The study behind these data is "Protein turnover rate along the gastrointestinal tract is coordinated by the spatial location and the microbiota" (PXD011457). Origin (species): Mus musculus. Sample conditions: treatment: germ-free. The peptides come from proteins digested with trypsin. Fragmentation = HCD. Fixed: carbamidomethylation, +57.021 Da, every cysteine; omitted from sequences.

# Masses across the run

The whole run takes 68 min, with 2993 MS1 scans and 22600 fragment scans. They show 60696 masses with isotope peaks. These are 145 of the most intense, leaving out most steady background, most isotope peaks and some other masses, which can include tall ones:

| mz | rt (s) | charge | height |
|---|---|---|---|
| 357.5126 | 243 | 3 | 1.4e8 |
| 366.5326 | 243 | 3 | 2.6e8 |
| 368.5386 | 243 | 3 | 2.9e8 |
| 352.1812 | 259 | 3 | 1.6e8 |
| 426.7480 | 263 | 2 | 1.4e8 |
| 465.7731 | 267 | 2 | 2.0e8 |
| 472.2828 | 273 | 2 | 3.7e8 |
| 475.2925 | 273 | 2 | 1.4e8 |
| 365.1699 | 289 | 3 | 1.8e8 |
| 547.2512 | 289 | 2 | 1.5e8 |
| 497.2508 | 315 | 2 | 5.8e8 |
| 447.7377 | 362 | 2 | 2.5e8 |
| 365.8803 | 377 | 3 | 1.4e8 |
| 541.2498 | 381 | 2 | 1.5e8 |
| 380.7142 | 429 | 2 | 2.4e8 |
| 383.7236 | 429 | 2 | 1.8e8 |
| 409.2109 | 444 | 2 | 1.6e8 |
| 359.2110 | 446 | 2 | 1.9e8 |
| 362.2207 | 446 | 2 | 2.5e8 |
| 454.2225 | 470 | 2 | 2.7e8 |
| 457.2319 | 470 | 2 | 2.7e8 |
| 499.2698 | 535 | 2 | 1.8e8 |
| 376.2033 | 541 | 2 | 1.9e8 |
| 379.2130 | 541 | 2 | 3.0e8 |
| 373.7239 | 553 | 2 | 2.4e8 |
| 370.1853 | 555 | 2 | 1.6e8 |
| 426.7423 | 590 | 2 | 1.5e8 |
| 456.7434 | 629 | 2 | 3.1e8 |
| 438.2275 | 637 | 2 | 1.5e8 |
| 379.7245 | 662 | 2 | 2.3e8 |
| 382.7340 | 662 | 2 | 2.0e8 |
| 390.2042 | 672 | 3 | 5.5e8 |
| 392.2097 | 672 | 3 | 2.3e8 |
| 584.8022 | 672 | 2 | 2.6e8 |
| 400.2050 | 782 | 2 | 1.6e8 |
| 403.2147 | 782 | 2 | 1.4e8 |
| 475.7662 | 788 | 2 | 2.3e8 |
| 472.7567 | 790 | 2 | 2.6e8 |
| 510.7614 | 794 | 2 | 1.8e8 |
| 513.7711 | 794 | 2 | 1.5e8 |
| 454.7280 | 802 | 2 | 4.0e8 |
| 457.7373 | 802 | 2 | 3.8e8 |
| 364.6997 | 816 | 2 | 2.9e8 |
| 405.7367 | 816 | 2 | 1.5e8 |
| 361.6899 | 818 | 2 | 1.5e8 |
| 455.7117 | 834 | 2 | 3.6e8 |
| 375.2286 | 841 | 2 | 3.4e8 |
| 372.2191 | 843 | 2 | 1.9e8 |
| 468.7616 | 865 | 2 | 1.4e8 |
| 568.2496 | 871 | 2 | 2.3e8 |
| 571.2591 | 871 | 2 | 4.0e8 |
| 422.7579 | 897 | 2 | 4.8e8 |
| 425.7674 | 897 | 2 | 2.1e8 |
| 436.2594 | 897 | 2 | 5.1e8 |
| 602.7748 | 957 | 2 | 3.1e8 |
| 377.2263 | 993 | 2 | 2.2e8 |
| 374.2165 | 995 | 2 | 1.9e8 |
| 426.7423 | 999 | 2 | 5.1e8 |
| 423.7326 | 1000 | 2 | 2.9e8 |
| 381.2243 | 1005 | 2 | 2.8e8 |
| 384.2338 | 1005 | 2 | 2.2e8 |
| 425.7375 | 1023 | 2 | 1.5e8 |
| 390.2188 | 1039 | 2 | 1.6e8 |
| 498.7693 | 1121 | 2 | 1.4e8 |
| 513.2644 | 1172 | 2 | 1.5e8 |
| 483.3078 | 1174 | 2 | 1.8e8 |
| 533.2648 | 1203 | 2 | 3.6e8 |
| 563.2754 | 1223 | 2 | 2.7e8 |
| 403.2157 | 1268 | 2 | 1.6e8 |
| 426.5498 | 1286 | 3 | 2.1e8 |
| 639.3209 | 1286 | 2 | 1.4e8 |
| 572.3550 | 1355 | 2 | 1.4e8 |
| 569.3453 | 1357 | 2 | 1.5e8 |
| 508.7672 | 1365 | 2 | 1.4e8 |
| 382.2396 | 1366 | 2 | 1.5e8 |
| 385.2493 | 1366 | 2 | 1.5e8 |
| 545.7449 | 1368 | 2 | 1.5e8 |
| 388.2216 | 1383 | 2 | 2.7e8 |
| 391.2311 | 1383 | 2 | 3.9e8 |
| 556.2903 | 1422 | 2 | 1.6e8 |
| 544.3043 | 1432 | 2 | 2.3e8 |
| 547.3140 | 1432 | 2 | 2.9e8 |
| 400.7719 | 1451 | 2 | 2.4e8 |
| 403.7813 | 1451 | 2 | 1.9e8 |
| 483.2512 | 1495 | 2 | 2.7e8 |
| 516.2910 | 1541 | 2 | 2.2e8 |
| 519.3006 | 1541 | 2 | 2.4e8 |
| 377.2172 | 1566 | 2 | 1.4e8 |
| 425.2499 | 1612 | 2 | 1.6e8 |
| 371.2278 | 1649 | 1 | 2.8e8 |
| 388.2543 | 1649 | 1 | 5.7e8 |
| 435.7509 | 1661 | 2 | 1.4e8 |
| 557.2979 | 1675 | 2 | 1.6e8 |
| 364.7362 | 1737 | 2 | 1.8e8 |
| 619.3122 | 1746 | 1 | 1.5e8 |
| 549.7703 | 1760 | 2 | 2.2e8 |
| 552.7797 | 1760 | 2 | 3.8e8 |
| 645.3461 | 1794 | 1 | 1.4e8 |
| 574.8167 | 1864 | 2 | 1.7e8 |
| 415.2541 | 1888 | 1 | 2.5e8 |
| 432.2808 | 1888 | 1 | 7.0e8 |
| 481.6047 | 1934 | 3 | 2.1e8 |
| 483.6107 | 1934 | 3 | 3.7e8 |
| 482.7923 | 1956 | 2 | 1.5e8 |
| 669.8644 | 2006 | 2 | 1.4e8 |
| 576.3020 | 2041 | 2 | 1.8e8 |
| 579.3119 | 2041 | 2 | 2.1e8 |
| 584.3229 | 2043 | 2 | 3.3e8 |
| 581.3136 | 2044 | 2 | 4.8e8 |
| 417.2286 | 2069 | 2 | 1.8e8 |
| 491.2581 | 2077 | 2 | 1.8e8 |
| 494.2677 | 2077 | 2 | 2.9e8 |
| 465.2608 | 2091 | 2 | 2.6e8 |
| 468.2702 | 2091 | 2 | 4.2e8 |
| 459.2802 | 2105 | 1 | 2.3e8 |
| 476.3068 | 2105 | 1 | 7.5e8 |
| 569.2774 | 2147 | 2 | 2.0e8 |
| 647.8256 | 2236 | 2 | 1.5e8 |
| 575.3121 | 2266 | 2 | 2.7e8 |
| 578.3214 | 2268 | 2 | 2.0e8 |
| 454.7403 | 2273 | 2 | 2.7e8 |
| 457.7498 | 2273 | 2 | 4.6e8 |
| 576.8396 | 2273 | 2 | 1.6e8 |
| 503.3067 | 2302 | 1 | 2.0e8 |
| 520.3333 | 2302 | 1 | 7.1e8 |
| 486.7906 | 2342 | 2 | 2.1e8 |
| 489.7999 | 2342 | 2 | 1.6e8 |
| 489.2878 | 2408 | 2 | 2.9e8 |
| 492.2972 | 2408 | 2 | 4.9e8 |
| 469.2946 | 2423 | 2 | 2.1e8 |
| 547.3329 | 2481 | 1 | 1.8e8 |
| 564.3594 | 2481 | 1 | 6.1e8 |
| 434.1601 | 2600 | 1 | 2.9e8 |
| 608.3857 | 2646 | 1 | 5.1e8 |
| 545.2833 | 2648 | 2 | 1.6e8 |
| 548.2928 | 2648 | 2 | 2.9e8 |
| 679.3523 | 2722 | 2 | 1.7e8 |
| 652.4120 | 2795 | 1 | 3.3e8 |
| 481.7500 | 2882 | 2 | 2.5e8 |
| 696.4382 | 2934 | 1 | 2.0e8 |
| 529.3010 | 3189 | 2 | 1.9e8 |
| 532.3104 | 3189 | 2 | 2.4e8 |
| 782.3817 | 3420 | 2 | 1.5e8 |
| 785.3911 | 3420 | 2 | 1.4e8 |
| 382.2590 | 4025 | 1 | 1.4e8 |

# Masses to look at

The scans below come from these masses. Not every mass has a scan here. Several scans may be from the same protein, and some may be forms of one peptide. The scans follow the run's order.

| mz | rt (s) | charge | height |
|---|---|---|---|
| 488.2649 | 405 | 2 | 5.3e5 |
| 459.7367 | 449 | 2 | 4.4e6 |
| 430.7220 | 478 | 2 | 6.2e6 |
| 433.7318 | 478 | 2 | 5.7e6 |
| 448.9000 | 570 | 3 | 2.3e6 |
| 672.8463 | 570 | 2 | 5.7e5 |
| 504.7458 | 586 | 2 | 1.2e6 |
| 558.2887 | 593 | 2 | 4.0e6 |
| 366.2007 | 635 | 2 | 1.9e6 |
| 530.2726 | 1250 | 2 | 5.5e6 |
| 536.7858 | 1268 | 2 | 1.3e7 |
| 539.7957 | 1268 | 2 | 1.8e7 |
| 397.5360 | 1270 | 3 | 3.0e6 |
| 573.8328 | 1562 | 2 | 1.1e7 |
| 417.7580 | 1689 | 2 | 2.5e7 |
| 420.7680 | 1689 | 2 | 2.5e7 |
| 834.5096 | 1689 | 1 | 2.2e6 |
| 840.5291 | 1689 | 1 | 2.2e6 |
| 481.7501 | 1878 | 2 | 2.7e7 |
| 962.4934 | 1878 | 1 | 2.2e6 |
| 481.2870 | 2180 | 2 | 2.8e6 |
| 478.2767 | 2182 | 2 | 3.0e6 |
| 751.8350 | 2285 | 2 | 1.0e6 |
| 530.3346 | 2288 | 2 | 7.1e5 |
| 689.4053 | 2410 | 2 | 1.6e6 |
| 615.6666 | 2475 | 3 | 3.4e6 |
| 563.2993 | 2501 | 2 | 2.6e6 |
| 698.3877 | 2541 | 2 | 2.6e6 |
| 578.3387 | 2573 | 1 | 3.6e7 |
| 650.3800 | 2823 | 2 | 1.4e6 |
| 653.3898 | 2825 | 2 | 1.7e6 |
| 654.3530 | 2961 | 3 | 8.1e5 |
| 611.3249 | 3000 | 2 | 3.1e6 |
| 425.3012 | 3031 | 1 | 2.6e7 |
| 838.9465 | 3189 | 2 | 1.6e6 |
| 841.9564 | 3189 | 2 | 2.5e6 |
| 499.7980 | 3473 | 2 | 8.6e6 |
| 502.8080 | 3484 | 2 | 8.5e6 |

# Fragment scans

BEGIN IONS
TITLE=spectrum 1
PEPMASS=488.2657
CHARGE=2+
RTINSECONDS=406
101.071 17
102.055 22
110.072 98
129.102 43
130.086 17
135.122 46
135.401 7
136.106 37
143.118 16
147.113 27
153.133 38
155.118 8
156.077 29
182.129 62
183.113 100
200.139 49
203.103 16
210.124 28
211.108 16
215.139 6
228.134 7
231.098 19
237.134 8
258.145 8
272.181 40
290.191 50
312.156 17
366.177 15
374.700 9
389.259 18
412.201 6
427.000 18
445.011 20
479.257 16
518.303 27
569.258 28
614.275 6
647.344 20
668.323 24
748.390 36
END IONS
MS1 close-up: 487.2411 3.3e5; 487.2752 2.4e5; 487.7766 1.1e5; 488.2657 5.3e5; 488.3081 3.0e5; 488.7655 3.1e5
ID: QVTEEVHK(+6)
Assignment confidence: very high
Source protein: Nucleoprotein TPR (Tpr, F6ZDS4)
Matched peaks:
110.072 → immonium H
290.191 → y2
200.139 → a2
135.122 → y1-H2O
272.181 → y2-H2O
153.133 → y1
136.106 → y1-NH3
748.390 → y6
569.258 → b5-H2O
210.124 → b2-H2O
518.303 → y4
668.323 → b6-H2O
102.055 → immonium E
647.344 → y5
231.098 → int(TE)
389.259 → y3
101.071 → a1
312.156 → b3-NH3
211.108 → b2-NH3
479.257 → precursor-H2O(2+)
203.103 → int(TE-CO)
366.177 → int(EVH)
374.700 → y6(2+)
237.134 → int(VH)
228.134 → b2
412.201 → b7(2+)

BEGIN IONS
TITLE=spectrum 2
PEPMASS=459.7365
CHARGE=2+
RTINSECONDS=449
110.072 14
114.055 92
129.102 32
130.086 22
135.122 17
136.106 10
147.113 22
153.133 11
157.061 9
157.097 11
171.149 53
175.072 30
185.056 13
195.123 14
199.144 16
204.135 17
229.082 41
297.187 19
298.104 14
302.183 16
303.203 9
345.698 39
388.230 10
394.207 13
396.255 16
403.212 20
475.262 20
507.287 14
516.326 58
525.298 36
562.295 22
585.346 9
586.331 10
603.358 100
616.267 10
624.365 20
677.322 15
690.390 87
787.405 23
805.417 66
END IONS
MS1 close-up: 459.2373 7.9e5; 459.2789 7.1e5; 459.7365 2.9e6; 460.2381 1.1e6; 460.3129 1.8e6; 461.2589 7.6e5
ID: (ac)-ADSSGRVGK
Assignment confidence: very high
Source protein: Prefoldin subunit 2 (Pfdn2, O70591)
Matched peaks:
603.358 → y6
114.055 → b1
690.390 → y7
805.417 → y8
516.326 → y5
229.082 → b2
345.698 → y7(2+)
129.102 → y1-H2O
175.072 → int(SS)
787.405 → y8-H2O
147.113 → y1
130.086 → y1-NH3
403.212 → y8(2+)
204.135 → y2
302.183 → y6(2+)
298.104 → b3-H2O
394.207 → y8-H2O(2+)
157.097 → int(VG)
586.331 → y6-NH3
616.267 → b6
585.346 → y6-H2O
303.203 → y3
157.061 → int(SS-H2O)

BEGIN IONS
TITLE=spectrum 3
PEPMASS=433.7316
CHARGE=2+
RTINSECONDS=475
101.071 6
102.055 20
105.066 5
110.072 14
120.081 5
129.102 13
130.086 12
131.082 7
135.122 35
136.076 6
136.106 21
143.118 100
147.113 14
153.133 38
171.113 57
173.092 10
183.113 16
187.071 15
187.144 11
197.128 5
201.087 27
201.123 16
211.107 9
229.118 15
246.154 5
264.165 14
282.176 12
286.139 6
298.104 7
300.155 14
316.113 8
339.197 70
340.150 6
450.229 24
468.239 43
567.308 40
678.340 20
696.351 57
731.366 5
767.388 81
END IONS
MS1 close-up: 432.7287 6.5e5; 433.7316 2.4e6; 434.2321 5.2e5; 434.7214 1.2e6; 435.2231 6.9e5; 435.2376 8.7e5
ID: VAEVEGEK(+6)
Assignment confidence: very high
Source protein: Mitochondrial proton/calcium exchanger protein (Letm1, Q9Z2I0)
Matched peaks:
143.118 → a2
767.388 → y7
339.197 → y3
171.113 → b2
696.351 → y6
468.239 → y4
567.308 → y5
153.133 → y1
135.122 → y1-H2O
201.087 → int(AE)
450.229 → y4-H2O
136.106 → y1-NH3
102.055 → immonium E
678.340 → y6-H2O
201.123 → int(EV-CO)
229.118 → int(EV)
187.071 → int(EG)
264.165 → y2-H2O
300.155 → b3
282.176 → y2
173.092 → int(AE-CO)
211.107 → int(EV-H2O)
316.113 → int(EGE)
298.104 → int(EGE-H2O)
286.139 → int(VEG)

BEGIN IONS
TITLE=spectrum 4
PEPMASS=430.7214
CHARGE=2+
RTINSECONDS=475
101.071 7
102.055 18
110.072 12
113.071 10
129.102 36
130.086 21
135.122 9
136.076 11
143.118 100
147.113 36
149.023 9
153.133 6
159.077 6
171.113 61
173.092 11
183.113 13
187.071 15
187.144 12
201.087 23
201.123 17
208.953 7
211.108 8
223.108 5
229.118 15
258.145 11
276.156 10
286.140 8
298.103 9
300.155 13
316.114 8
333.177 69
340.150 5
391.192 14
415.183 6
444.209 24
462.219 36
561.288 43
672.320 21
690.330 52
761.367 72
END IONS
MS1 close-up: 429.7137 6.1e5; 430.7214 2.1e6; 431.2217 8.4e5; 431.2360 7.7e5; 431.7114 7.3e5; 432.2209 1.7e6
Against scan 3, the neutral mass is about 6.02 Da lighter. The peaks in common include scan 3's b2 and b3. Shifted by that mass: scan 3's y1 to 147.113, y2 to 276.156, y3 to 333.177, y4 to 462.219, y5 to 561.288.
ID: VAEVEGEK
Assignment confidence: very high
Source protein: Mitochondrial proton/calcium exchanger protein (Letm1, Q9Z2I0)
Matched peaks:
143.118 → a2
761.367 → y7
333.177 → y3
171.113 → b2
690.330 → y6
561.288 → y5
462.219 → y4
129.102 → y1-H2O
147.113 → y1
444.209 → y4-H2O
201.087 → int(AE)
130.086 → y1-NH3
672.320 → y6-H2O
102.055 → immonium E
201.123 → int(EV-CO)
187.071 → int(EG)
229.118 → int(EV)
300.155 → b3
173.092 → int(AE-CO)
258.145 → y2-H2O
276.156 → y2
298.103 → int(EGE-H2O)
316.114 → int(EGE)
211.108 → int(EV-H2O)
286.140 → int(VEG)
159.077 → int(EG-CO)
415.183 → int(EVEG)

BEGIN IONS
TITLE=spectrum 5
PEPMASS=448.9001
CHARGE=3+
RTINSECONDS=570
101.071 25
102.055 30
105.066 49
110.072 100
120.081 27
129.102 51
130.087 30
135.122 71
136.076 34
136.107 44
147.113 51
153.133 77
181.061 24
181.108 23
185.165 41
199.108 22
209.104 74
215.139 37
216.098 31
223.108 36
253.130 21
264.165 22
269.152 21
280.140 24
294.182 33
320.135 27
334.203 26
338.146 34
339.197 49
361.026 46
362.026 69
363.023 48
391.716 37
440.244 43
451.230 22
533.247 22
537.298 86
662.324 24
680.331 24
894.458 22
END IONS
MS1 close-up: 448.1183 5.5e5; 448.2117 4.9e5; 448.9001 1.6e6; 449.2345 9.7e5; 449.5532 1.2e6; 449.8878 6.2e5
ID: IEAHAASQPTGEK(+6)
Assignment confidence: very high
Source protein: Zinc transporter ZIP4 (Slc39a4, Q78IQ7)
Matched peaks:
110.072 → immonium H
537.298 → y5
153.133 → y1
135.122 → y1-H2O
339.197 → y3
136.107 → y1-NH3
440.244 → y4
215.139 → a2
338.146 → int(EAH)
102.055 → immonium E
320.135 → int(EAH-H2O)
101.071 → immonium Q
280.140 → int(AHA)
662.324 → b7-H2O
680.331 → b7
894.458 → y9
451.230 → b4
264.165 → y2-H2O
269.152 → y5(2+)

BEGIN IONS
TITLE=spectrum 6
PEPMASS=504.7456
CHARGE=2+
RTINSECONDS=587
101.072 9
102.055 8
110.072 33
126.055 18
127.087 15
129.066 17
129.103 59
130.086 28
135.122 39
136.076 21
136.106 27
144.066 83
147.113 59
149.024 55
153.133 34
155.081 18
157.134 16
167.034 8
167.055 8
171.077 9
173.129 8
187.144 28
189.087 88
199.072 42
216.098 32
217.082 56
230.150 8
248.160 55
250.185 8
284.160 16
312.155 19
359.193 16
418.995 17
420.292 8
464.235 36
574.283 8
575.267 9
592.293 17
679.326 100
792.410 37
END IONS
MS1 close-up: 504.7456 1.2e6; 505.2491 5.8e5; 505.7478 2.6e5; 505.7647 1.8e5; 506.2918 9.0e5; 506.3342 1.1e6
ID: DTLSQSETK
Assignment confidence: very high
Source protein: Nucleoprotein TPR (Tpr, F6ZDS4)
Matched peaks:
679.326 → y6
189.087 → a2
147.113 → y1
129.103 → y1-H2O
217.082 → b2
248.160 → y2
199.072 → b2-H2O
792.410 → y7
464.235 → y4
216.098 → int(SQ)
130.086 → y1-NH3
312.155 → b3-H2O
592.293 → y5
359.193 → y3-H2O
101.072 → immonium Q
575.267 → y5-NH3
102.055 → immonium E
574.283 → y5-H2O
230.150 → y2-H2O

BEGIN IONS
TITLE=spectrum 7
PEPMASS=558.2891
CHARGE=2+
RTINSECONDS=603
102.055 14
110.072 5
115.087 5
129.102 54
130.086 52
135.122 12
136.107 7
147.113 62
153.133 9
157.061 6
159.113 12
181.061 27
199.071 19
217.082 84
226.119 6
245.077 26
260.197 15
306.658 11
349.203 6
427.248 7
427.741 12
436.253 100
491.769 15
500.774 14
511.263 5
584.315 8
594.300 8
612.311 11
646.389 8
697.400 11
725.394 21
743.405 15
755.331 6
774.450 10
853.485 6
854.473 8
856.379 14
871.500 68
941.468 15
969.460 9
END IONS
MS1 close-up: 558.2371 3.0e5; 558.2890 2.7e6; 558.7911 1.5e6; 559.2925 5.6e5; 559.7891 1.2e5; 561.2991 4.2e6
ID: DEPQRETLK
Assignment confidence: very high
Source protein: CD9 antigen (Cd9, P40240)
Matched peaks:
436.253 → y7(2+)
217.082 → a2
871.500 → y7
147.113 → y1
129.102 → y1-H2O
130.086 → y1-NH3
245.077 → b2
725.394 → int(PQRETL)
491.769 → y8-H2O(2+)
941.468 → a8
260.197 → y2
500.774 → y8(2+)
856.379 → b7
102.055 → immonium E
427.741 → y7-NH3(2+)
612.311 → int(PQRET)
774.450 → y6
969.460 → b8
854.473 → y7-NH3
646.389 → y5
427.248 → y7-H2O(2+)
755.331 → b6
226.119 → int(PQ)
853.485 → y7-H2O
511.263 → int(EPQR)

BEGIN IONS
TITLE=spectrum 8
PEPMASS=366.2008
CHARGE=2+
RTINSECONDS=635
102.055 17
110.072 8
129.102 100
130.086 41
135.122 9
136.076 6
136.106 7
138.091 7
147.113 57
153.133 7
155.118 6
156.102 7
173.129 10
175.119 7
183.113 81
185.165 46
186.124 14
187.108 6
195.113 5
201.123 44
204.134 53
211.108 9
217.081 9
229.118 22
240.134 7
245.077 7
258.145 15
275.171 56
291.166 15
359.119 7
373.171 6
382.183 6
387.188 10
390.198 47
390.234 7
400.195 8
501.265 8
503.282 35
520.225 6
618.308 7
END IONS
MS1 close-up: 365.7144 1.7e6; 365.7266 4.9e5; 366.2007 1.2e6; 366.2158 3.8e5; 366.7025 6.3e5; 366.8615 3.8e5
ID: EVLDAGK
Assignment confidence: very high
Source protein: Purine nucleoside phosphorylase (Pnp, P23492)
Matched peaks:
129.102 → y1-H2O
147.113 → y1
275.171 → y3
204.134 → y2
390.198 → y4
201.123 → a2
130.086 → y1-NH3
503.282 → y5
229.118 → b2
102.055 → a1
258.145 → y3-NH3
186.124 → y2-H2O
211.108 → b2-H2O
187.108 → y2-NH3
373.171 → y4-NH3

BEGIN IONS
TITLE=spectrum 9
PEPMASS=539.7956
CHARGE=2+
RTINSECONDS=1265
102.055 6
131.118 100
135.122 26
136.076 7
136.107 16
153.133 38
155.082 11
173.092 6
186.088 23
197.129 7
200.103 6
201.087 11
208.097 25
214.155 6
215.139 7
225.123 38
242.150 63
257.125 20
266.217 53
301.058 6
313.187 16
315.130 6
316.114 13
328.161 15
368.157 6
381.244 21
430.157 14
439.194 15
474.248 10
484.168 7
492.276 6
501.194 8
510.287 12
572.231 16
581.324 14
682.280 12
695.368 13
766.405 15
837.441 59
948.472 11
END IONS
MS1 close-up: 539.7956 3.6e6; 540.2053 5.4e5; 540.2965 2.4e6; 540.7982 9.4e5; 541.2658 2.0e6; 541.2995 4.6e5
ID: LQAANAEDIK(+6)
Assignment confidence: very high
Source protein: Nucleobindin-1 (Nucb1, Q02819)
Matched peaks:
242.150 → b2
837.441 → y8
266.217 → y2
153.133 → y1
225.123 → b2-NH3
135.122 → y1-H2O
186.088 → int(AN)
381.244 → y3
257.125 → int(AAN)
313.187 → b3
136.107 → y1-NH3
328.161 → int(AANA)
766.405 → y7
430.157 → int(NAED)
581.324 → y5
316.114 → int(AED)
695.368 → y6
510.287 → y4
948.472 → y9-NH3
201.087 → int(AE)
474.248 → y9-H2O(2+)
173.092 → int(AE-CO)
214.155 → a2
102.055 → immonium E
200.103 → int(QA)
315.130 → int(NAE)
492.276 → y4-H2O

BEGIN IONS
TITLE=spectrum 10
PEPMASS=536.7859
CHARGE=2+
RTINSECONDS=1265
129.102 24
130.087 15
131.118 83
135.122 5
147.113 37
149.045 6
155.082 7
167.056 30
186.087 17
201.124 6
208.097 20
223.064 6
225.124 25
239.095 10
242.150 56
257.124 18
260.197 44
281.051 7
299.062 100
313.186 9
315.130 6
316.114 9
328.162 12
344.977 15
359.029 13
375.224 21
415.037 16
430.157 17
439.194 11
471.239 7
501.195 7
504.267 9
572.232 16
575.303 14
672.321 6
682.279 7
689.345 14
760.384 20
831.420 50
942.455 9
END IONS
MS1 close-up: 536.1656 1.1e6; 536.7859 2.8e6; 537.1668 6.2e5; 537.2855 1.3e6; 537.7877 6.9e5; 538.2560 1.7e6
Compared with scan 9, this peptide measures about 6.02 Da lighter. Shared peaks include that scan's b2 and b3. Shifted by that mass: scan 9's y1 to 147.113, y2 to 260.197, y3 to 375.224, y4 to 504.267, y5 to 575.303.
ID: LQAANAEDIK
Assignment confidence: very high
Source protein: Nucleobindin-1 (Nucb1, Q02819)
Matched peaks:
242.150 → b2
831.420 → y8
260.197 → y2
147.113 → y1
225.124 → b2-NH3
129.102 → y1-H2O
375.224 → y3
760.384 → y7
257.124 → int(AAN)
430.157 → int(NAED)
186.087 → int(AN)
130.087 → y1-NH3
689.345 → y6
575.303 → y5
328.162 → int(AANA)
316.114 → int(AED)
313.186 → b3
942.455 → y9-NH3
504.267 → y4
471.239 → y9-H2O(2+)
315.130 → int(NAE)
672.321 → y6-NH3

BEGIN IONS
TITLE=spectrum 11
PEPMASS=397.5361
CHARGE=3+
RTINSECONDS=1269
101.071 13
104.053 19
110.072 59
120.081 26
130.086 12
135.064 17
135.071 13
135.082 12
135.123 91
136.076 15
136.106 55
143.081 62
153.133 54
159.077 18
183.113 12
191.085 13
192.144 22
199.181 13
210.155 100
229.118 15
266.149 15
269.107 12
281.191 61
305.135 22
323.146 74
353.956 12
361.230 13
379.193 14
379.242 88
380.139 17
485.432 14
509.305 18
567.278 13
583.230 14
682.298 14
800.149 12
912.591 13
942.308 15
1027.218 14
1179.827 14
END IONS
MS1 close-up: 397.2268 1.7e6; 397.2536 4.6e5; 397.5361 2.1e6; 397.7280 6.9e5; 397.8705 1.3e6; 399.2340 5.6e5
ID: ANHMEVLDAGK(+6)
Assignment confidence: very high
Source protein: Purine nucleoside phosphorylase (Pnp, P23492)
Matched peaks:
210.155 → y2
135.123 → y1-H2O
323.146 → b3
281.191 → y3
110.072 → immonium H
136.106 → y1-NH3
153.133 → y1
305.135 → b3-H2O
192.144 → y2-H2O
104.053 → immonium M
509.305 → y5
229.118 → int(EV)
379.193 → y4-NH3
583.230 → b5
682.298 → b6
269.107 → int(HM)

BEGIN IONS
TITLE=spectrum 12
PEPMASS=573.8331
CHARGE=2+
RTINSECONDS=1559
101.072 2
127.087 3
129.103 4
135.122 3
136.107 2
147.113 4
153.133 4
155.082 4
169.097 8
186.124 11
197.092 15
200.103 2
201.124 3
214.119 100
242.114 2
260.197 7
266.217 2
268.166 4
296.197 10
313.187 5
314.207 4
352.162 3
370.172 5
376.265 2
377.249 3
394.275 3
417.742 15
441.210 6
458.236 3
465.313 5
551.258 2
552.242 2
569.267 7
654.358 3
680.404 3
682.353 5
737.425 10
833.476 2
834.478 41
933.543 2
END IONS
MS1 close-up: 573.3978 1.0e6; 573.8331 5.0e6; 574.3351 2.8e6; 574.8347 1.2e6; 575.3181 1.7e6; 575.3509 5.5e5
ID: VNVPGSQAQLK(+6)
Assignment confidence: very high
Source protein: Nucleobindin-1 (Nucb1, Q02819)
Matched peaks:
214.119 → b2
834.478 → y8
197.092 → b2-NH3
417.742 → y8(2+)
186.124 → a2
737.425 → y7
569.267 → int(PGSQAQ)
441.210 → int(PGSQA)
370.172 → int(PGSQ)
682.353 → b7
465.313 → y4
313.187 → b3
155.082 → int(PG)
153.133 → y1
680.404 → y6
135.122 → y1-H2O
394.275 → y3
127.087 → int(PG-CO)
654.358 → a7
377.249 → y3-NH3
242.114 → int(PGS)
266.217 → y2
933.543 → y9
136.107 → y1-NH3
376.265 → y3-H2O
200.103 → int(QA)
101.072 → immonium Q

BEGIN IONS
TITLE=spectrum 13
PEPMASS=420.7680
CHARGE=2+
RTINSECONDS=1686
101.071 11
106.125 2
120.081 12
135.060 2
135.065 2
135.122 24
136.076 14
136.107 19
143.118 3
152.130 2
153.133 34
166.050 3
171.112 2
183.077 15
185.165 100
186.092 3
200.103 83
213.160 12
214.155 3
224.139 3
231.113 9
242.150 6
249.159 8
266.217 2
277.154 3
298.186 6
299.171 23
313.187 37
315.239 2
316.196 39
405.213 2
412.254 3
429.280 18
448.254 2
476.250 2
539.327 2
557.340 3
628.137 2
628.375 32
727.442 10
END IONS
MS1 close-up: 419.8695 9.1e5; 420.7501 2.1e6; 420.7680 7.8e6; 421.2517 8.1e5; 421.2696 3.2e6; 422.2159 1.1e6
ID: LVAQLYK(+6)
Assignment confidence: very high
Source protein: Citrate synthase, mitochondrial (Cs, Q9CZU6)
Matched peaks:
185.165 → a2
200.103 → int(AQ)
316.196 → y2
313.187 → int(AQL)
153.133 → y1
628.375 → y5
135.122 → y1-H2O
299.171 → y2-NH3
136.107 → y1-NH3
429.280 → y3
136.076 → immonium Y
213.160 → b2
101.071 → immonium Q
727.442 → y6
249.159 → int(LY-CO)
298.186 → y2-H2O
242.150 → int(QL)
143.118 → int(VA-CO)
412.254 → b4
277.154 → int(LY)
557.340 → y4
214.155 → int(QL-CO)
476.250 → int(AQLY)
405.213 → int(QLY)
539.327 → y4-H2O
171.112 → int(VA)

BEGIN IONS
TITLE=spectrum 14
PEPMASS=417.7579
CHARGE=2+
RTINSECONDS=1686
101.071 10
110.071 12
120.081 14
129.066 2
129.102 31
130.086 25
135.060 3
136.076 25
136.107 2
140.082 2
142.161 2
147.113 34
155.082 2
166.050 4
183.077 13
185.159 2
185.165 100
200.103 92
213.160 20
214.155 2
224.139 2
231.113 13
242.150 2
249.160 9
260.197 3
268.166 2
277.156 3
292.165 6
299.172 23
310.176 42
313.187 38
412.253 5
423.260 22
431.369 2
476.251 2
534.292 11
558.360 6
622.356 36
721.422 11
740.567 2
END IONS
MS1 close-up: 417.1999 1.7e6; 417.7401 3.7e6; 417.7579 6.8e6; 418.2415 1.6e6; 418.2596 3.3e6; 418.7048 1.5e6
Compared with scan 13, the neutral mass is about 6.02 Da lighter. Recurring here: that scan's b2 and b4. Moved by the same mass: that scan's y1 to 147.113, y2 to 310.176, y3 to 423.260, y5 to 622.356, y6 to 721.422.
ID: LVAQLYK
Assignment confidence: very high
Source protein: Citrate synthase, mitochondrial (Cs, Q9CZU6)
Matched peaks:
185.165 → a2
200.103 → int(AQ)
310.176 → y2
313.187 → int(AQL)
622.356 → y5
147.113 → y1
129.102 → y1-H2O
130.086 → y1-NH3
136.076 → immonium Y
299.172 → int(VAQ)
423.260 → y3
213.160 → b2
534.292 → y4-NH3
721.422 → y6
101.071 → immonium Q
249.160 → int(LY-CO)
292.165 → y2-H2O
412.253 → b4
277.156 → int(LY)
214.155 → int(QL-CO)
242.150 → int(QL)
476.251 → int(AQLY)

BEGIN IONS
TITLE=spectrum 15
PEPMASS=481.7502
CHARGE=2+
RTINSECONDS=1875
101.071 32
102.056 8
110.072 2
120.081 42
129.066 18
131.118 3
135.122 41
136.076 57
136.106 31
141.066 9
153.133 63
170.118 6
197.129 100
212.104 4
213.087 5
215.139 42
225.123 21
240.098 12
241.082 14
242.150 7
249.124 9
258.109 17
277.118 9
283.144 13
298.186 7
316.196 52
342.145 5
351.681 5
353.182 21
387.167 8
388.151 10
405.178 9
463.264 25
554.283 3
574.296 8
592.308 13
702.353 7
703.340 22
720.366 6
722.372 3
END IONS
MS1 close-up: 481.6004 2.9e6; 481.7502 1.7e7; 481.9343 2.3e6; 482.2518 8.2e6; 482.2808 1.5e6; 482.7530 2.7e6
ID: ELQEFYK(+6)
Assignment confidence: very high
Source protein: CD9 antigen (Cd9, P40240)
Matched peaks:
153.133 → y1
136.076 → immonium Y
316.196 → y2
215.139 → a2
120.081 → immonium F
135.122 → y1-H2O
101.071 → immonium Q
136.106 → y1-NH3
463.264 → y3
703.340 → y5-NH3
225.123 → b2-H2O
353.182 → b3-H2O
258.109 → int(QE)
592.308 → y4
240.098 → int(QE-H2O)
405.178 → int(QEF)
249.124 → int(EF-CO)
277.118 → int(EF)
574.296 → y4-H2O
102.056 → a1
387.167 → int(QEF-H2O)
702.353 → y5-H2O
242.150 → int(LQ)
298.186 → y2-H2O
720.366 → y5
351.681 → y5-H2O(2+)

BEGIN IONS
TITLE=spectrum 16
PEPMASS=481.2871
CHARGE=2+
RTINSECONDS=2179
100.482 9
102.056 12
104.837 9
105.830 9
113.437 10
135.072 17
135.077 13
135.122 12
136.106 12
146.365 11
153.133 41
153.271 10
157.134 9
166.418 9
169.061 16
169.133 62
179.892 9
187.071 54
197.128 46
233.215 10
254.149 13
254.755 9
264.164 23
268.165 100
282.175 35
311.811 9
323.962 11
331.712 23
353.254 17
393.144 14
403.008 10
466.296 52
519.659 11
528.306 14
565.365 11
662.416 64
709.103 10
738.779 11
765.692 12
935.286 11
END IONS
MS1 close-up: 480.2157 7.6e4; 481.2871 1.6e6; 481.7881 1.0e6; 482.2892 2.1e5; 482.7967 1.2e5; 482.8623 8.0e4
ID: EGLPVALEK(+6)
Assignment confidence: very high
Source protein: RNA transcription, translation and transport factor protein (RTRAF, Q9CQE8)
Matched peaks:
268.165 → int(GLP)
662.416 → y6
169.133 → int(PV-CO)
187.071 → b2
466.296 → y4
197.128 → int(PV)
153.133 → y1
282.175 → y2
264.164 → y2-H2O
331.712 → y6(2+)
169.061 → b2-H2O
136.106 → y1-NH3
102.056 → a1
135.122 → y1-H2O
565.365 → y5

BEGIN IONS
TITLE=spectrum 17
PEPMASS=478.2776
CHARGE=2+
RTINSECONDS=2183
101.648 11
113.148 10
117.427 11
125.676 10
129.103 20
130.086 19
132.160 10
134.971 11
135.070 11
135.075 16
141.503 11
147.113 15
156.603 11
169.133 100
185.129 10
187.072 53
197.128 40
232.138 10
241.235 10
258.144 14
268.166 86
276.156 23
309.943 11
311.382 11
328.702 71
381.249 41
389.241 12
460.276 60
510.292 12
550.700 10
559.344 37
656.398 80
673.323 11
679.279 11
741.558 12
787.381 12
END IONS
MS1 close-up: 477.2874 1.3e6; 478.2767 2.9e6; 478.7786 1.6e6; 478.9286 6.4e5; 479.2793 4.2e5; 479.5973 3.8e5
Against scan 16, this peptide measures about 6.02 Da lighter. Recurring here: that scan's b2. Shifted by that mass: scan 16's y1 to 147.113, y2 to 276.156, y4 to 460.276, y5 to 559.344, y6 to 656.398.
ID: EGLPVALEK
Assignment confidence: very high
Source protein: RNA transcription, translation and transport factor protein (RTRAF, Q9CQE8)
Matched peaks:
169.133 → int(PV-CO)
268.166 → int(GLP)
656.398 → y6
328.702 → y6(2+)
460.276 → y4
187.072 → b2
381.249 → int(LPVA)
197.128 → int(PV)
559.344 → y5
276.156 → y2
129.103 → y1-H2O
130.086 → y1-NH3
147.113 → y1
258.144 → y2-H2O
510.292 → int(PVALE)
389.241 → y3
185.129 → int(AL)

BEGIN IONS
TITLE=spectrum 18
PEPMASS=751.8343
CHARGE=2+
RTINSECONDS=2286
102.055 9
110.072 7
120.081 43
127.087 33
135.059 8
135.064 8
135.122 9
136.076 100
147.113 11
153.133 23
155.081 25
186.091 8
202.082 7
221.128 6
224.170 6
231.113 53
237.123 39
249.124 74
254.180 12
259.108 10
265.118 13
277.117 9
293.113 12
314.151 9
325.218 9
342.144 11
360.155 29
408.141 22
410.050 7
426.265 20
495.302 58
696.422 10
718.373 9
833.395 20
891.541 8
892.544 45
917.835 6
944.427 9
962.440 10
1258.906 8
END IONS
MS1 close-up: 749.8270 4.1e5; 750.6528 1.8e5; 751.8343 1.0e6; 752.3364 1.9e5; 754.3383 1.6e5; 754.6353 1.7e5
ID: EFTYEDYETTAK(+6)
Assignment confidence: very high
Source protein: Purine nucleoside phosphorylase (Pnp, P23492)
Matched peaks:
136.076 → immonium Y
249.124 → a2
120.081 → immonium F
237.123 → int(TY-CO)
360.155 → b3-H2O
153.133 → y1
408.141 → int(YED)
833.395 → y7
426.265 → y4
265.118 → int(TY)
293.113 → int(YE)
962.440 → y8
259.108 → b2-H2O
718.373 → y6
135.122 → y1-H2O
944.427 → y8-H2O
325.218 → y3
277.117 → b2
102.055 → a1
224.170 → y2

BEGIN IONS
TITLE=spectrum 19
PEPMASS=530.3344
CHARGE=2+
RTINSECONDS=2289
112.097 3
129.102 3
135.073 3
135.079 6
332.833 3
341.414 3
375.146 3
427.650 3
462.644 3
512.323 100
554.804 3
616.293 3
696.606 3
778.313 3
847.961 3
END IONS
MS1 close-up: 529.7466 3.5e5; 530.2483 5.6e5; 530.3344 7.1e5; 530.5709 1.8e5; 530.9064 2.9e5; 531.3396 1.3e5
ID: no confident match

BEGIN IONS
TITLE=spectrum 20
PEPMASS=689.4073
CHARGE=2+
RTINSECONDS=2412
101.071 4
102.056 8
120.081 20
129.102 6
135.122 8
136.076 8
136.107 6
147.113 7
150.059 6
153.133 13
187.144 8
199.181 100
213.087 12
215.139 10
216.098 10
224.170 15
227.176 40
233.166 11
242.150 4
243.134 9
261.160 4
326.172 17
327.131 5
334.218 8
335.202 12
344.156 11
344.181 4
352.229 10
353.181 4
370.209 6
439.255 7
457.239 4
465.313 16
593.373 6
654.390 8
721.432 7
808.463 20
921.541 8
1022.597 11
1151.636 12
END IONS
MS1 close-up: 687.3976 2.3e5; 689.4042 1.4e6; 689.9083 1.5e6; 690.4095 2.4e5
ID: IIETLSQQLQAK(+6)
Assignment confidence: very high
Source protein: Prefoldin subunit 2 (Pfdn2, O70591)
Matched peaks:
199.181 → a2
227.176 → b2
808.463 → y7
326.172 → int(IET-H2O)
465.313 → y4
224.170 → y2
153.133 → y1
1151.636 → y10
335.202 → y3-NH3
1022.597 → y9
344.156 → int(SQQ)
352.229 → y3
215.139 → int(TL)
216.098 → int(SQ)
243.134 → int(IE)
135.122 → y1-H2O
187.144 → int(TL-CO)
334.218 → y3-H2O
102.056 → immonium E
921.541 → y8
439.255 → b4-H2O
721.432 → y6
370.209 → int(QQL)
593.373 → y5
136.107 → y1-NH3
101.071 → immonium Q
242.150 → int(QL)
344.181 → int(IET)
457.239 → int(LSQQ)

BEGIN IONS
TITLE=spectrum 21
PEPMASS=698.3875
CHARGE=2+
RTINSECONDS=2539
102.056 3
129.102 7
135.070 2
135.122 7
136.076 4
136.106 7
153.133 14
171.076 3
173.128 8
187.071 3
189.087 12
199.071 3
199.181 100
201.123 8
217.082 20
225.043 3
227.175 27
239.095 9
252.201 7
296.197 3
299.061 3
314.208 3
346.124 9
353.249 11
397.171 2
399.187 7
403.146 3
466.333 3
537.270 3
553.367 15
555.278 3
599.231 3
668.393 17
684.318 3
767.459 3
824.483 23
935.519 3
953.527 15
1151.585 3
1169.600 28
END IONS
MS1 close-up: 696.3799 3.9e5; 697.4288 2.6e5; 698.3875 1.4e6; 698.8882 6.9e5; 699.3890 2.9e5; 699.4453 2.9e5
ID: LISEEGVDSLTVK(+6)
Assignment confidence: very high
Source protein: Mitochondrial proton/calcium exchanger protein (Letm1, Q9Z2I0)
Matched peaks:
199.181 → a2
1169.600 → y11
227.175 → b2
824.483 → y8
217.082 → int(SE)
668.393 → y6
953.527 → y9
553.367 → y5
153.133 → y1
189.087 → int(SE-CO)
353.249 → y3
346.124 → int(SEE)
173.128 → int(IS-CO)
201.123 → int(IS)
135.122 → y1-H2O
136.106 → y1-NH3
252.201 → y2
1151.585 → y11-H2O
314.208 → b3
403.146 → int(SEEG)
187.071 → int(EG)
296.197 → b3-H2O
102.056 → immonium E
466.333 → y4
767.459 → y7
199.071 → int(SE-H2O)
935.519 → y9-H2O

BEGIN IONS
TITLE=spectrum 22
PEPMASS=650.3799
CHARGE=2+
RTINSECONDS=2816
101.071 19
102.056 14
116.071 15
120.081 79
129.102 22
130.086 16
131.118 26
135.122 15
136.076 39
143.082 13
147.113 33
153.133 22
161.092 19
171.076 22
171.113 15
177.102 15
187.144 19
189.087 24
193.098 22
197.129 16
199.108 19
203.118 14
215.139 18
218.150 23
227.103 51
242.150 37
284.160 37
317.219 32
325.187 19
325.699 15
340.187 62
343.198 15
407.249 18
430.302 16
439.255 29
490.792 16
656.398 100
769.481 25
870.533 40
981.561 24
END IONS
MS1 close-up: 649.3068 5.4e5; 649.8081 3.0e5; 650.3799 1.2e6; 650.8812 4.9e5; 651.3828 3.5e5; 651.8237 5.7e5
ID: STLQTLPEIVAK
Assignment confidence: very high
Source protein: Mitochondrial proton/calcium exchanger protein (Letm1, Q9Z2I0)
Matched peaks:
656.398 → y6
340.187 → int(LPE)
870.533 → y8
284.160 → b3-H2O
147.113 → y1
317.219 → y3
439.255 → int(PEIV)
769.481 → y7
981.561 → y9-NH3
189.087 → b2
218.150 → y2
171.076 → b2-H2O
129.102 → y1-H2O
161.092 → a2
101.071 → immonium Q
325.187 → int(TLQ-H2O)
490.792 → y9-H2O(2+)
430.302 → y4
130.086 → y1-NH3
343.198 → int(TLQ)
102.056 → immonium E

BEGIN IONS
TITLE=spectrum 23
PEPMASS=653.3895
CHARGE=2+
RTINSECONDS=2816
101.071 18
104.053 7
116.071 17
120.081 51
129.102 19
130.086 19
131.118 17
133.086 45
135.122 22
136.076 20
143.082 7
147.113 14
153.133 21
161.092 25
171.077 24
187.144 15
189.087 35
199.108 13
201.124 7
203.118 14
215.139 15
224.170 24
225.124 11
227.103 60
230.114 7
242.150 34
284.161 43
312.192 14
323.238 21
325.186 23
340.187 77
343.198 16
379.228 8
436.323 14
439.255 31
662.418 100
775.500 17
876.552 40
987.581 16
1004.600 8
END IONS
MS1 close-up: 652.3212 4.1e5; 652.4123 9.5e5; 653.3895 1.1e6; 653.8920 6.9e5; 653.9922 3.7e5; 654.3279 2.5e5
Against scan 22, the neutral mass is about 6.02 Da heavier. Recurring here: that scan's b2. Moved by the same mass: scan 22's y1 to 153.133, y2 to 224.170, y3 to 323.238, y4 to 436.323, y6 to 662.418.
ID: STLQTLPEIVAK(+6)
Assignment confidence: very high
Source protein: Mitochondrial proton/calcium exchanger protein (Letm1, Q9Z2I0)
Matched peaks:
662.418 → y6
340.187 → int(LPE)
284.161 → b3-H2O
876.552 → y8
189.087 → b2
439.255 → int(PEIV)
161.092 → a2
171.077 → b2-H2O
224.170 → y2
325.186 → int(TLQ-H2O)
135.122 → y1-H2O
323.238 → y3
153.133 → y1
101.071 → immonium Q
775.500 → y7
987.581 → y9-NH3
343.198 → int(TLQ)
436.323 → y4
312.192 → int(TLP)
1004.600 → y9

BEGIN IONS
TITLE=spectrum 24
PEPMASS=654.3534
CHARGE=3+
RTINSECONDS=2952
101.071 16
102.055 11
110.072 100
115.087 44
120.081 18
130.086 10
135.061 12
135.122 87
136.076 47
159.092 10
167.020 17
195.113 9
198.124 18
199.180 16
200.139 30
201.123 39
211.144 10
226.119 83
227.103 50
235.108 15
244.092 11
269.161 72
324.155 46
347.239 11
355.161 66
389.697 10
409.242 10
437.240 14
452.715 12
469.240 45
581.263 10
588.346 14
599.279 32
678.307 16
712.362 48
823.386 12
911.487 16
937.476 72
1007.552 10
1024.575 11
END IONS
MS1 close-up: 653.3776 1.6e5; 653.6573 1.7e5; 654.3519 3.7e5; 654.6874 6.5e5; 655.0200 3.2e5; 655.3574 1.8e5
ID: K(+6)VPEQPPELPQLDSQHL
Assignment confidence: high
Source protein: Nucleobindin-1 (Nucb1, Q02819)
Matched peaks:
110.072 → immonium H
937.476 → y8
269.161 → y2
355.161 → int(PEQ)
712.362 → y6
324.155 → int(PPE)
469.240 → y8(2+)
599.279 → y5
101.071 → immonium Q
678.307 → int(PEQPPE)
911.487 → b8
437.240 → int(PPEL)
588.346 → b5
823.386 → y7-NH3
102.055 → immonium E
1024.575 → b9
1007.552 → b9-NH3
581.263 → y5-H2O

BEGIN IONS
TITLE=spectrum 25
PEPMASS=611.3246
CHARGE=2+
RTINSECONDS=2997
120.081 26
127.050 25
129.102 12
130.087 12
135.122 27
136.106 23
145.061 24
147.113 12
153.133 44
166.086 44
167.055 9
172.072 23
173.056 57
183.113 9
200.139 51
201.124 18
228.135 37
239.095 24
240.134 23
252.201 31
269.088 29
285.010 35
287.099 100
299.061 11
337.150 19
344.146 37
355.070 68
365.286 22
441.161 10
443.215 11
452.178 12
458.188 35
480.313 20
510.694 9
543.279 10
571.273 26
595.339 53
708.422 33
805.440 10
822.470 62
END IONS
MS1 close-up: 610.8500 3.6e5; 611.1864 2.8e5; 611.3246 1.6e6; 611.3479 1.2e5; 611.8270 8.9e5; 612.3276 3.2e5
ID: DGNINIDDLVK(+6)
Assignment confidence: very high
Source protein: Mitochondrial proton/calcium exchanger protein (Letm1, Q9Z2I0)
Matched peaks:
287.099 → b3
822.470 → y7
173.056 → b2
595.339 → y5
200.139 → int(NI-CO)
153.133 → y1
228.135 → int(NI)
344.146 → int(IDD)
458.188 → int(NIDD)
708.422 → y6
252.201 → y2
269.088 → b3-H2O
135.122 → y1-H2O
145.061 → a2
136.106 → y1-NH3
172.072 → int(GN)
365.286 → y3
480.313 → y4
443.215 → int(DDLV)
805.440 → y7-NH3

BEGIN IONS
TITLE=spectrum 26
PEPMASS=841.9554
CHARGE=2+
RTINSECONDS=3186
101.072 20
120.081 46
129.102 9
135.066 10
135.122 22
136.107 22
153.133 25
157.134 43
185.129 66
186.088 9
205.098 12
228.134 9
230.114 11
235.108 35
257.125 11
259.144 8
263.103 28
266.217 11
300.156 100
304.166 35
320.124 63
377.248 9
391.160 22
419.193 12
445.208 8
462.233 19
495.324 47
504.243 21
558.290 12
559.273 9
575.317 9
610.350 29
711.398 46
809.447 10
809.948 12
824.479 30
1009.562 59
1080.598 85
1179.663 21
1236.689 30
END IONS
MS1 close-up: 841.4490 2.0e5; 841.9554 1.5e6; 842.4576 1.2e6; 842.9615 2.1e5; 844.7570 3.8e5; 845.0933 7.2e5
ID: LADFGVAGQLTDTQIK(+6)
Assignment confidence: very high
Source protein: Serine/threonine-protein kinase 24 (Stk24, Q99KH8) (or a close relative)
Matched peaks:
300.156 → b3
1080.598 → y10
185.129 → b2
320.124 → int(DFG)
1009.562 → y9
495.324 → y4
120.081 → immonium F
711.398 → y6
157.134 → a2
235.108 → int(DF-CO)
304.166 → int(FGV)
824.479 → y7
1236.689 → y12
610.350 → y5
263.103 → int(DF)
153.133 → y1
391.160 → int(ADFG)
135.122 → y1-H2O
136.107 → y1-NH3
1179.663 → y11
504.243 → b5
101.072 → immonium Q
419.193 → int(DFGV)
205.098 → int(FG)
257.125 → int(AGQ)
266.217 → y2
230.114 → int(TQ)
186.088 → int(GQ)
377.248 → y3-NH3
228.134 → int(GVA)

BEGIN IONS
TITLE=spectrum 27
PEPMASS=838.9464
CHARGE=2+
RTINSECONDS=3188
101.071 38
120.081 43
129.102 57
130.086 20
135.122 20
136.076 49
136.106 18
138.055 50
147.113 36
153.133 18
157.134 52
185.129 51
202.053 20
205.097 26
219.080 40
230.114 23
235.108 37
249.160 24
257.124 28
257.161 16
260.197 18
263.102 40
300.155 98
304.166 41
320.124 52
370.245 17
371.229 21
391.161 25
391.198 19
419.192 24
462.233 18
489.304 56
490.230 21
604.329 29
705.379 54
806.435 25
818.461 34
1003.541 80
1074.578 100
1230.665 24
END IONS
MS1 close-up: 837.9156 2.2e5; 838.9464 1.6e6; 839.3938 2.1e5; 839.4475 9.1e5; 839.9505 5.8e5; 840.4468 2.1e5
Compared with scan 26, the neutral mass is about 6.02 Da lighter. Recurring here: scan 26's b2 and b3. Shifted by that mass: scan 26's y1 to 147.113, y2 to 260.197, y4 to 489.304, y5 to 604.329, y6 to 705.379.
ID: LADFGVAGQLTDTQIK
Assignment confidence: very high
Source protein: Serine/threonine-protein kinase 24 (Stk24, Q99KH8) (or a close relative)
Matched peaks:
1074.578 → y10
300.155 → b3
1003.541 → y9
129.102 → y1-H2O
489.304 → y4
705.379 → y6
320.124 → int(DFG)
157.134 → a2
185.129 → b2
120.081 → immonium F
304.166 → int(FGV)
263.102 → int(DF)
101.071 → immonium Q
235.108 → int(DF-CO)
147.113 → y1
818.461 → y7
604.329 → y5
257.124 → int(AGQ)
205.097 → int(FG)
391.161 → int(ADFG)
419.192 → int(DFGV)
1230.665 → y12
230.114 → int(TQ)
371.229 → y3-NH3
130.086 → y1-NH3
260.197 → y2
370.245 → y3-H2O

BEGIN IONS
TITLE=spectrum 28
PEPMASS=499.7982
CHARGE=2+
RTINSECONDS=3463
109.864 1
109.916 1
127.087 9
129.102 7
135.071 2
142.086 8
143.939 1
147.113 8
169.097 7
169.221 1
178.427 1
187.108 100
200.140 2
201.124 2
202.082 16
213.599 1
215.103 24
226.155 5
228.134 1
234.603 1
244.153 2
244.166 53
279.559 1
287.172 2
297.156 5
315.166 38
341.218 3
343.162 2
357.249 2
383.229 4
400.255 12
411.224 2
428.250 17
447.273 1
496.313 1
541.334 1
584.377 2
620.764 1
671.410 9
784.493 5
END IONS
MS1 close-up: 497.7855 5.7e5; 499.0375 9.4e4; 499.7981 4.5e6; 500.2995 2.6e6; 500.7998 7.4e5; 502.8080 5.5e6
ID: DVLSNLIPK
Assignment confidence: very high
Source protein: Citrate synthase, mitochondrial (Cs, Q9CZU6)
Matched peaks:
187.108 → a2
244.166 → y2
315.166 → int(LSN)
215.103 → b2
428.250 → int(LSNL)
202.082 → int(SN)
671.410 → y6
147.113 → y1
129.102 → y1-H2O
226.155 → y2-H2O
784.493 → y7
297.156 → int(LSN-H2O)
341.218 → int(NLI)
201.124 → int(LS)
200.140 → int(NL-CO)
357.249 → y3
584.377 → y5
228.134 → int(NL)

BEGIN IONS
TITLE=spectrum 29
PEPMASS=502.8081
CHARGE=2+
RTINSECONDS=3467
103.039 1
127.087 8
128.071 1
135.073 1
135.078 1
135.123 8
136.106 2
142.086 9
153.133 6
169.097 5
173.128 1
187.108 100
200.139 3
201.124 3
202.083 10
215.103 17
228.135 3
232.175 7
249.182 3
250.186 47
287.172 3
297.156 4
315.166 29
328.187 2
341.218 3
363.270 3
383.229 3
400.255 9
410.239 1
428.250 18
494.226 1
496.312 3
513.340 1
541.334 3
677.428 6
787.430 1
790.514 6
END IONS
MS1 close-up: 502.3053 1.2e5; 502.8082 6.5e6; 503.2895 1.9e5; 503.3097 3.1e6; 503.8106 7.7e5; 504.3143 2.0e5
Against scan 28, the neutral mass is about 6.02 Da heavier. Recurring here: scan 28's b2. Moved by the same mass: that scan's y1 to 153.133, y2 to 250.186, y3 to 363.270, y6 to 677.428, y7 to 790.514.
ID: DVLSNLIPK(+6)
Assignment confidence: very high
Source protein: Citrate synthase, mitochondrial (Cs, Q9CZU6)
Matched peaks:
187.108 → a2
250.186 → y2
315.166 → int(LSN)
428.250 → int(LSNL)
215.103 → b2
202.083 → int(SN)
135.123 → y1-H2O
232.175 → y2-H2O
677.428 → y6
790.514 → y7
153.133 → y1
297.156 → int(LSN-H2O)
228.135 → int(NL)
363.270 → y3
200.139 → int(NL-CO)
341.218 → int(NLI)
201.124 → int(LS)
328.187 → b3
136.106 → y1-NH3
173.128 → int(LS-CO)

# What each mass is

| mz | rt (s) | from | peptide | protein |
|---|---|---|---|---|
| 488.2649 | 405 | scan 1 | QVTEEVHK(+6) | Tpr |
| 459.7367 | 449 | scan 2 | (ac)-ADSSGRVGK | Pfdn2 |
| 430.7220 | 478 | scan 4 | VAEVEGEK | Letm1 |
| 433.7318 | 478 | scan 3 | VAEVEGEK(+6) | Letm1 |
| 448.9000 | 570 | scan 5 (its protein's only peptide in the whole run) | IEAHAASQPTGEK(+6) | Slc39a4 (rests on one peptide) |
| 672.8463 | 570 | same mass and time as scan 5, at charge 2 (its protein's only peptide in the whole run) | IEAHAASQPTGEK(+6) | Slc39a4 (rests on one peptide) |
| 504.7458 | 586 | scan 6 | DTLSQSETK | Tpr |
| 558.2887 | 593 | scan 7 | DEPQRETLK | Cd9 |
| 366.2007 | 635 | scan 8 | EVLDAGK | Pnp |
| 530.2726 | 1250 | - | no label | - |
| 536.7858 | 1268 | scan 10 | LQAANAEDIK | Nucb1 |
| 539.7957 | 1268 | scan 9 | LQAANAEDIK(+6) | Nucb1 |
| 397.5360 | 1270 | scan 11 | ANHMEVLDAGK(+6) | Pnp |
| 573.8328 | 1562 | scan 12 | VNVPGSQAQLK(+6) | Nucb1 |
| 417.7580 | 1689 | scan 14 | LVAQLYK | Cs |
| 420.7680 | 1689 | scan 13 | LVAQLYK(+6) | Cs |
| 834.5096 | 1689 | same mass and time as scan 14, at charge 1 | LVAQLYK | Cs |
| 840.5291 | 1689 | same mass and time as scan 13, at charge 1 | LVAQLYK(+6) | Cs |
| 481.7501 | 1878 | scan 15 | ELQEFYK(+6) | Cd9 |
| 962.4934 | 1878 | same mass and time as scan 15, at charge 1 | ELQEFYK(+6) | Cd9 |
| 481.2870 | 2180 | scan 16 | EGLPVALEK(+6) | RTRAF |
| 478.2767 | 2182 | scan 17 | EGLPVALEK | RTRAF |
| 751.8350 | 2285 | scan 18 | EFTYEDYETTAK(+6) | Pnp |
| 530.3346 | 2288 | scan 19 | no label | - |
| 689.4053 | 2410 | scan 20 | IIETLSQQLQAK(+6) | Pfdn2 |
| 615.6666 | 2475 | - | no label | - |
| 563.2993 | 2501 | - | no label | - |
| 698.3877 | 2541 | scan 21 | LISEEGVDSLTVK(+6) | Letm1 |
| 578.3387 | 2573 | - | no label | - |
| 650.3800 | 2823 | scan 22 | STLQTLPEIVAK | Letm1 |
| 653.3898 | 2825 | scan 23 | STLQTLPEIVAK(+6) | Letm1 |
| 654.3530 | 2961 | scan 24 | K(+6)VPEQPPELPQLDSQHL | Nucb1 |
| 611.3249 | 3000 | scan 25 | DGNINIDDLVK(+6) | Letm1 |
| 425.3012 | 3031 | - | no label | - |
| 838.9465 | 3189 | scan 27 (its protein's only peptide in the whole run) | LADFGVAGQLTDTQIK | Stk24 (or a close relative) (rests on one peptide) |
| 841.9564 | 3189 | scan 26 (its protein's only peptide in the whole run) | LADFGVAGQLTDTQIK(+6) | Stk24 (or a close relative) (rests on one peptide) |
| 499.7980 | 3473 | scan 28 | DVLSNLIPK | Cs |
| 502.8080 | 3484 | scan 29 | DVLSNLIPK(+6) | Cs |

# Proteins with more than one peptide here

- Scans 1 and 6: 2 peptides of Nucleoprotein TPR (Tpr, F6ZDS4). These scans cover residues 1055-1062 and 1555-1563 of its 2431 residues.
- Scans 2 and 20: 2 peptides of Prefoldin subunit 2 (Pfdn2, O70591). These scans cover residues 2-10 and 100-111 of its 154 residues.
- Scans 3, 4, 21, 22, 23 and 25: 4 peptides of Mitochondrial proton/calcium exchanger protein (Letm1, Q9Z2I0). These scans cover residues 360-372, 434-445, 451-458 and 679-689 of its 738 residues.
- Scans 7 and 15: 2 peptides of CD9 antigen (Cd9, P40240). These scans cover residues 118-124 and 134-142 of its 226 residues.
- Scans 8, 11 and 18: 3 peptides of Purine nucleoside phosphorylase (Pnp, P23492). These scans cover residues 4-15 and 255-265 of its 289 residues.
- Scans 9, 10, 12 and 24: 3 peptides of Nucleobindin-1 (Nucb1, Q02819). These scans cover residues 71-80, 218-228 and 443-459 of its 459 residues.
- Scans 13, 14, 28 and 29: 2 peptides of Citrate synthase, mitochondrial (Cs, Q9CZU6). These scans cover residues 35-43 and 376-382 of its 464 residues.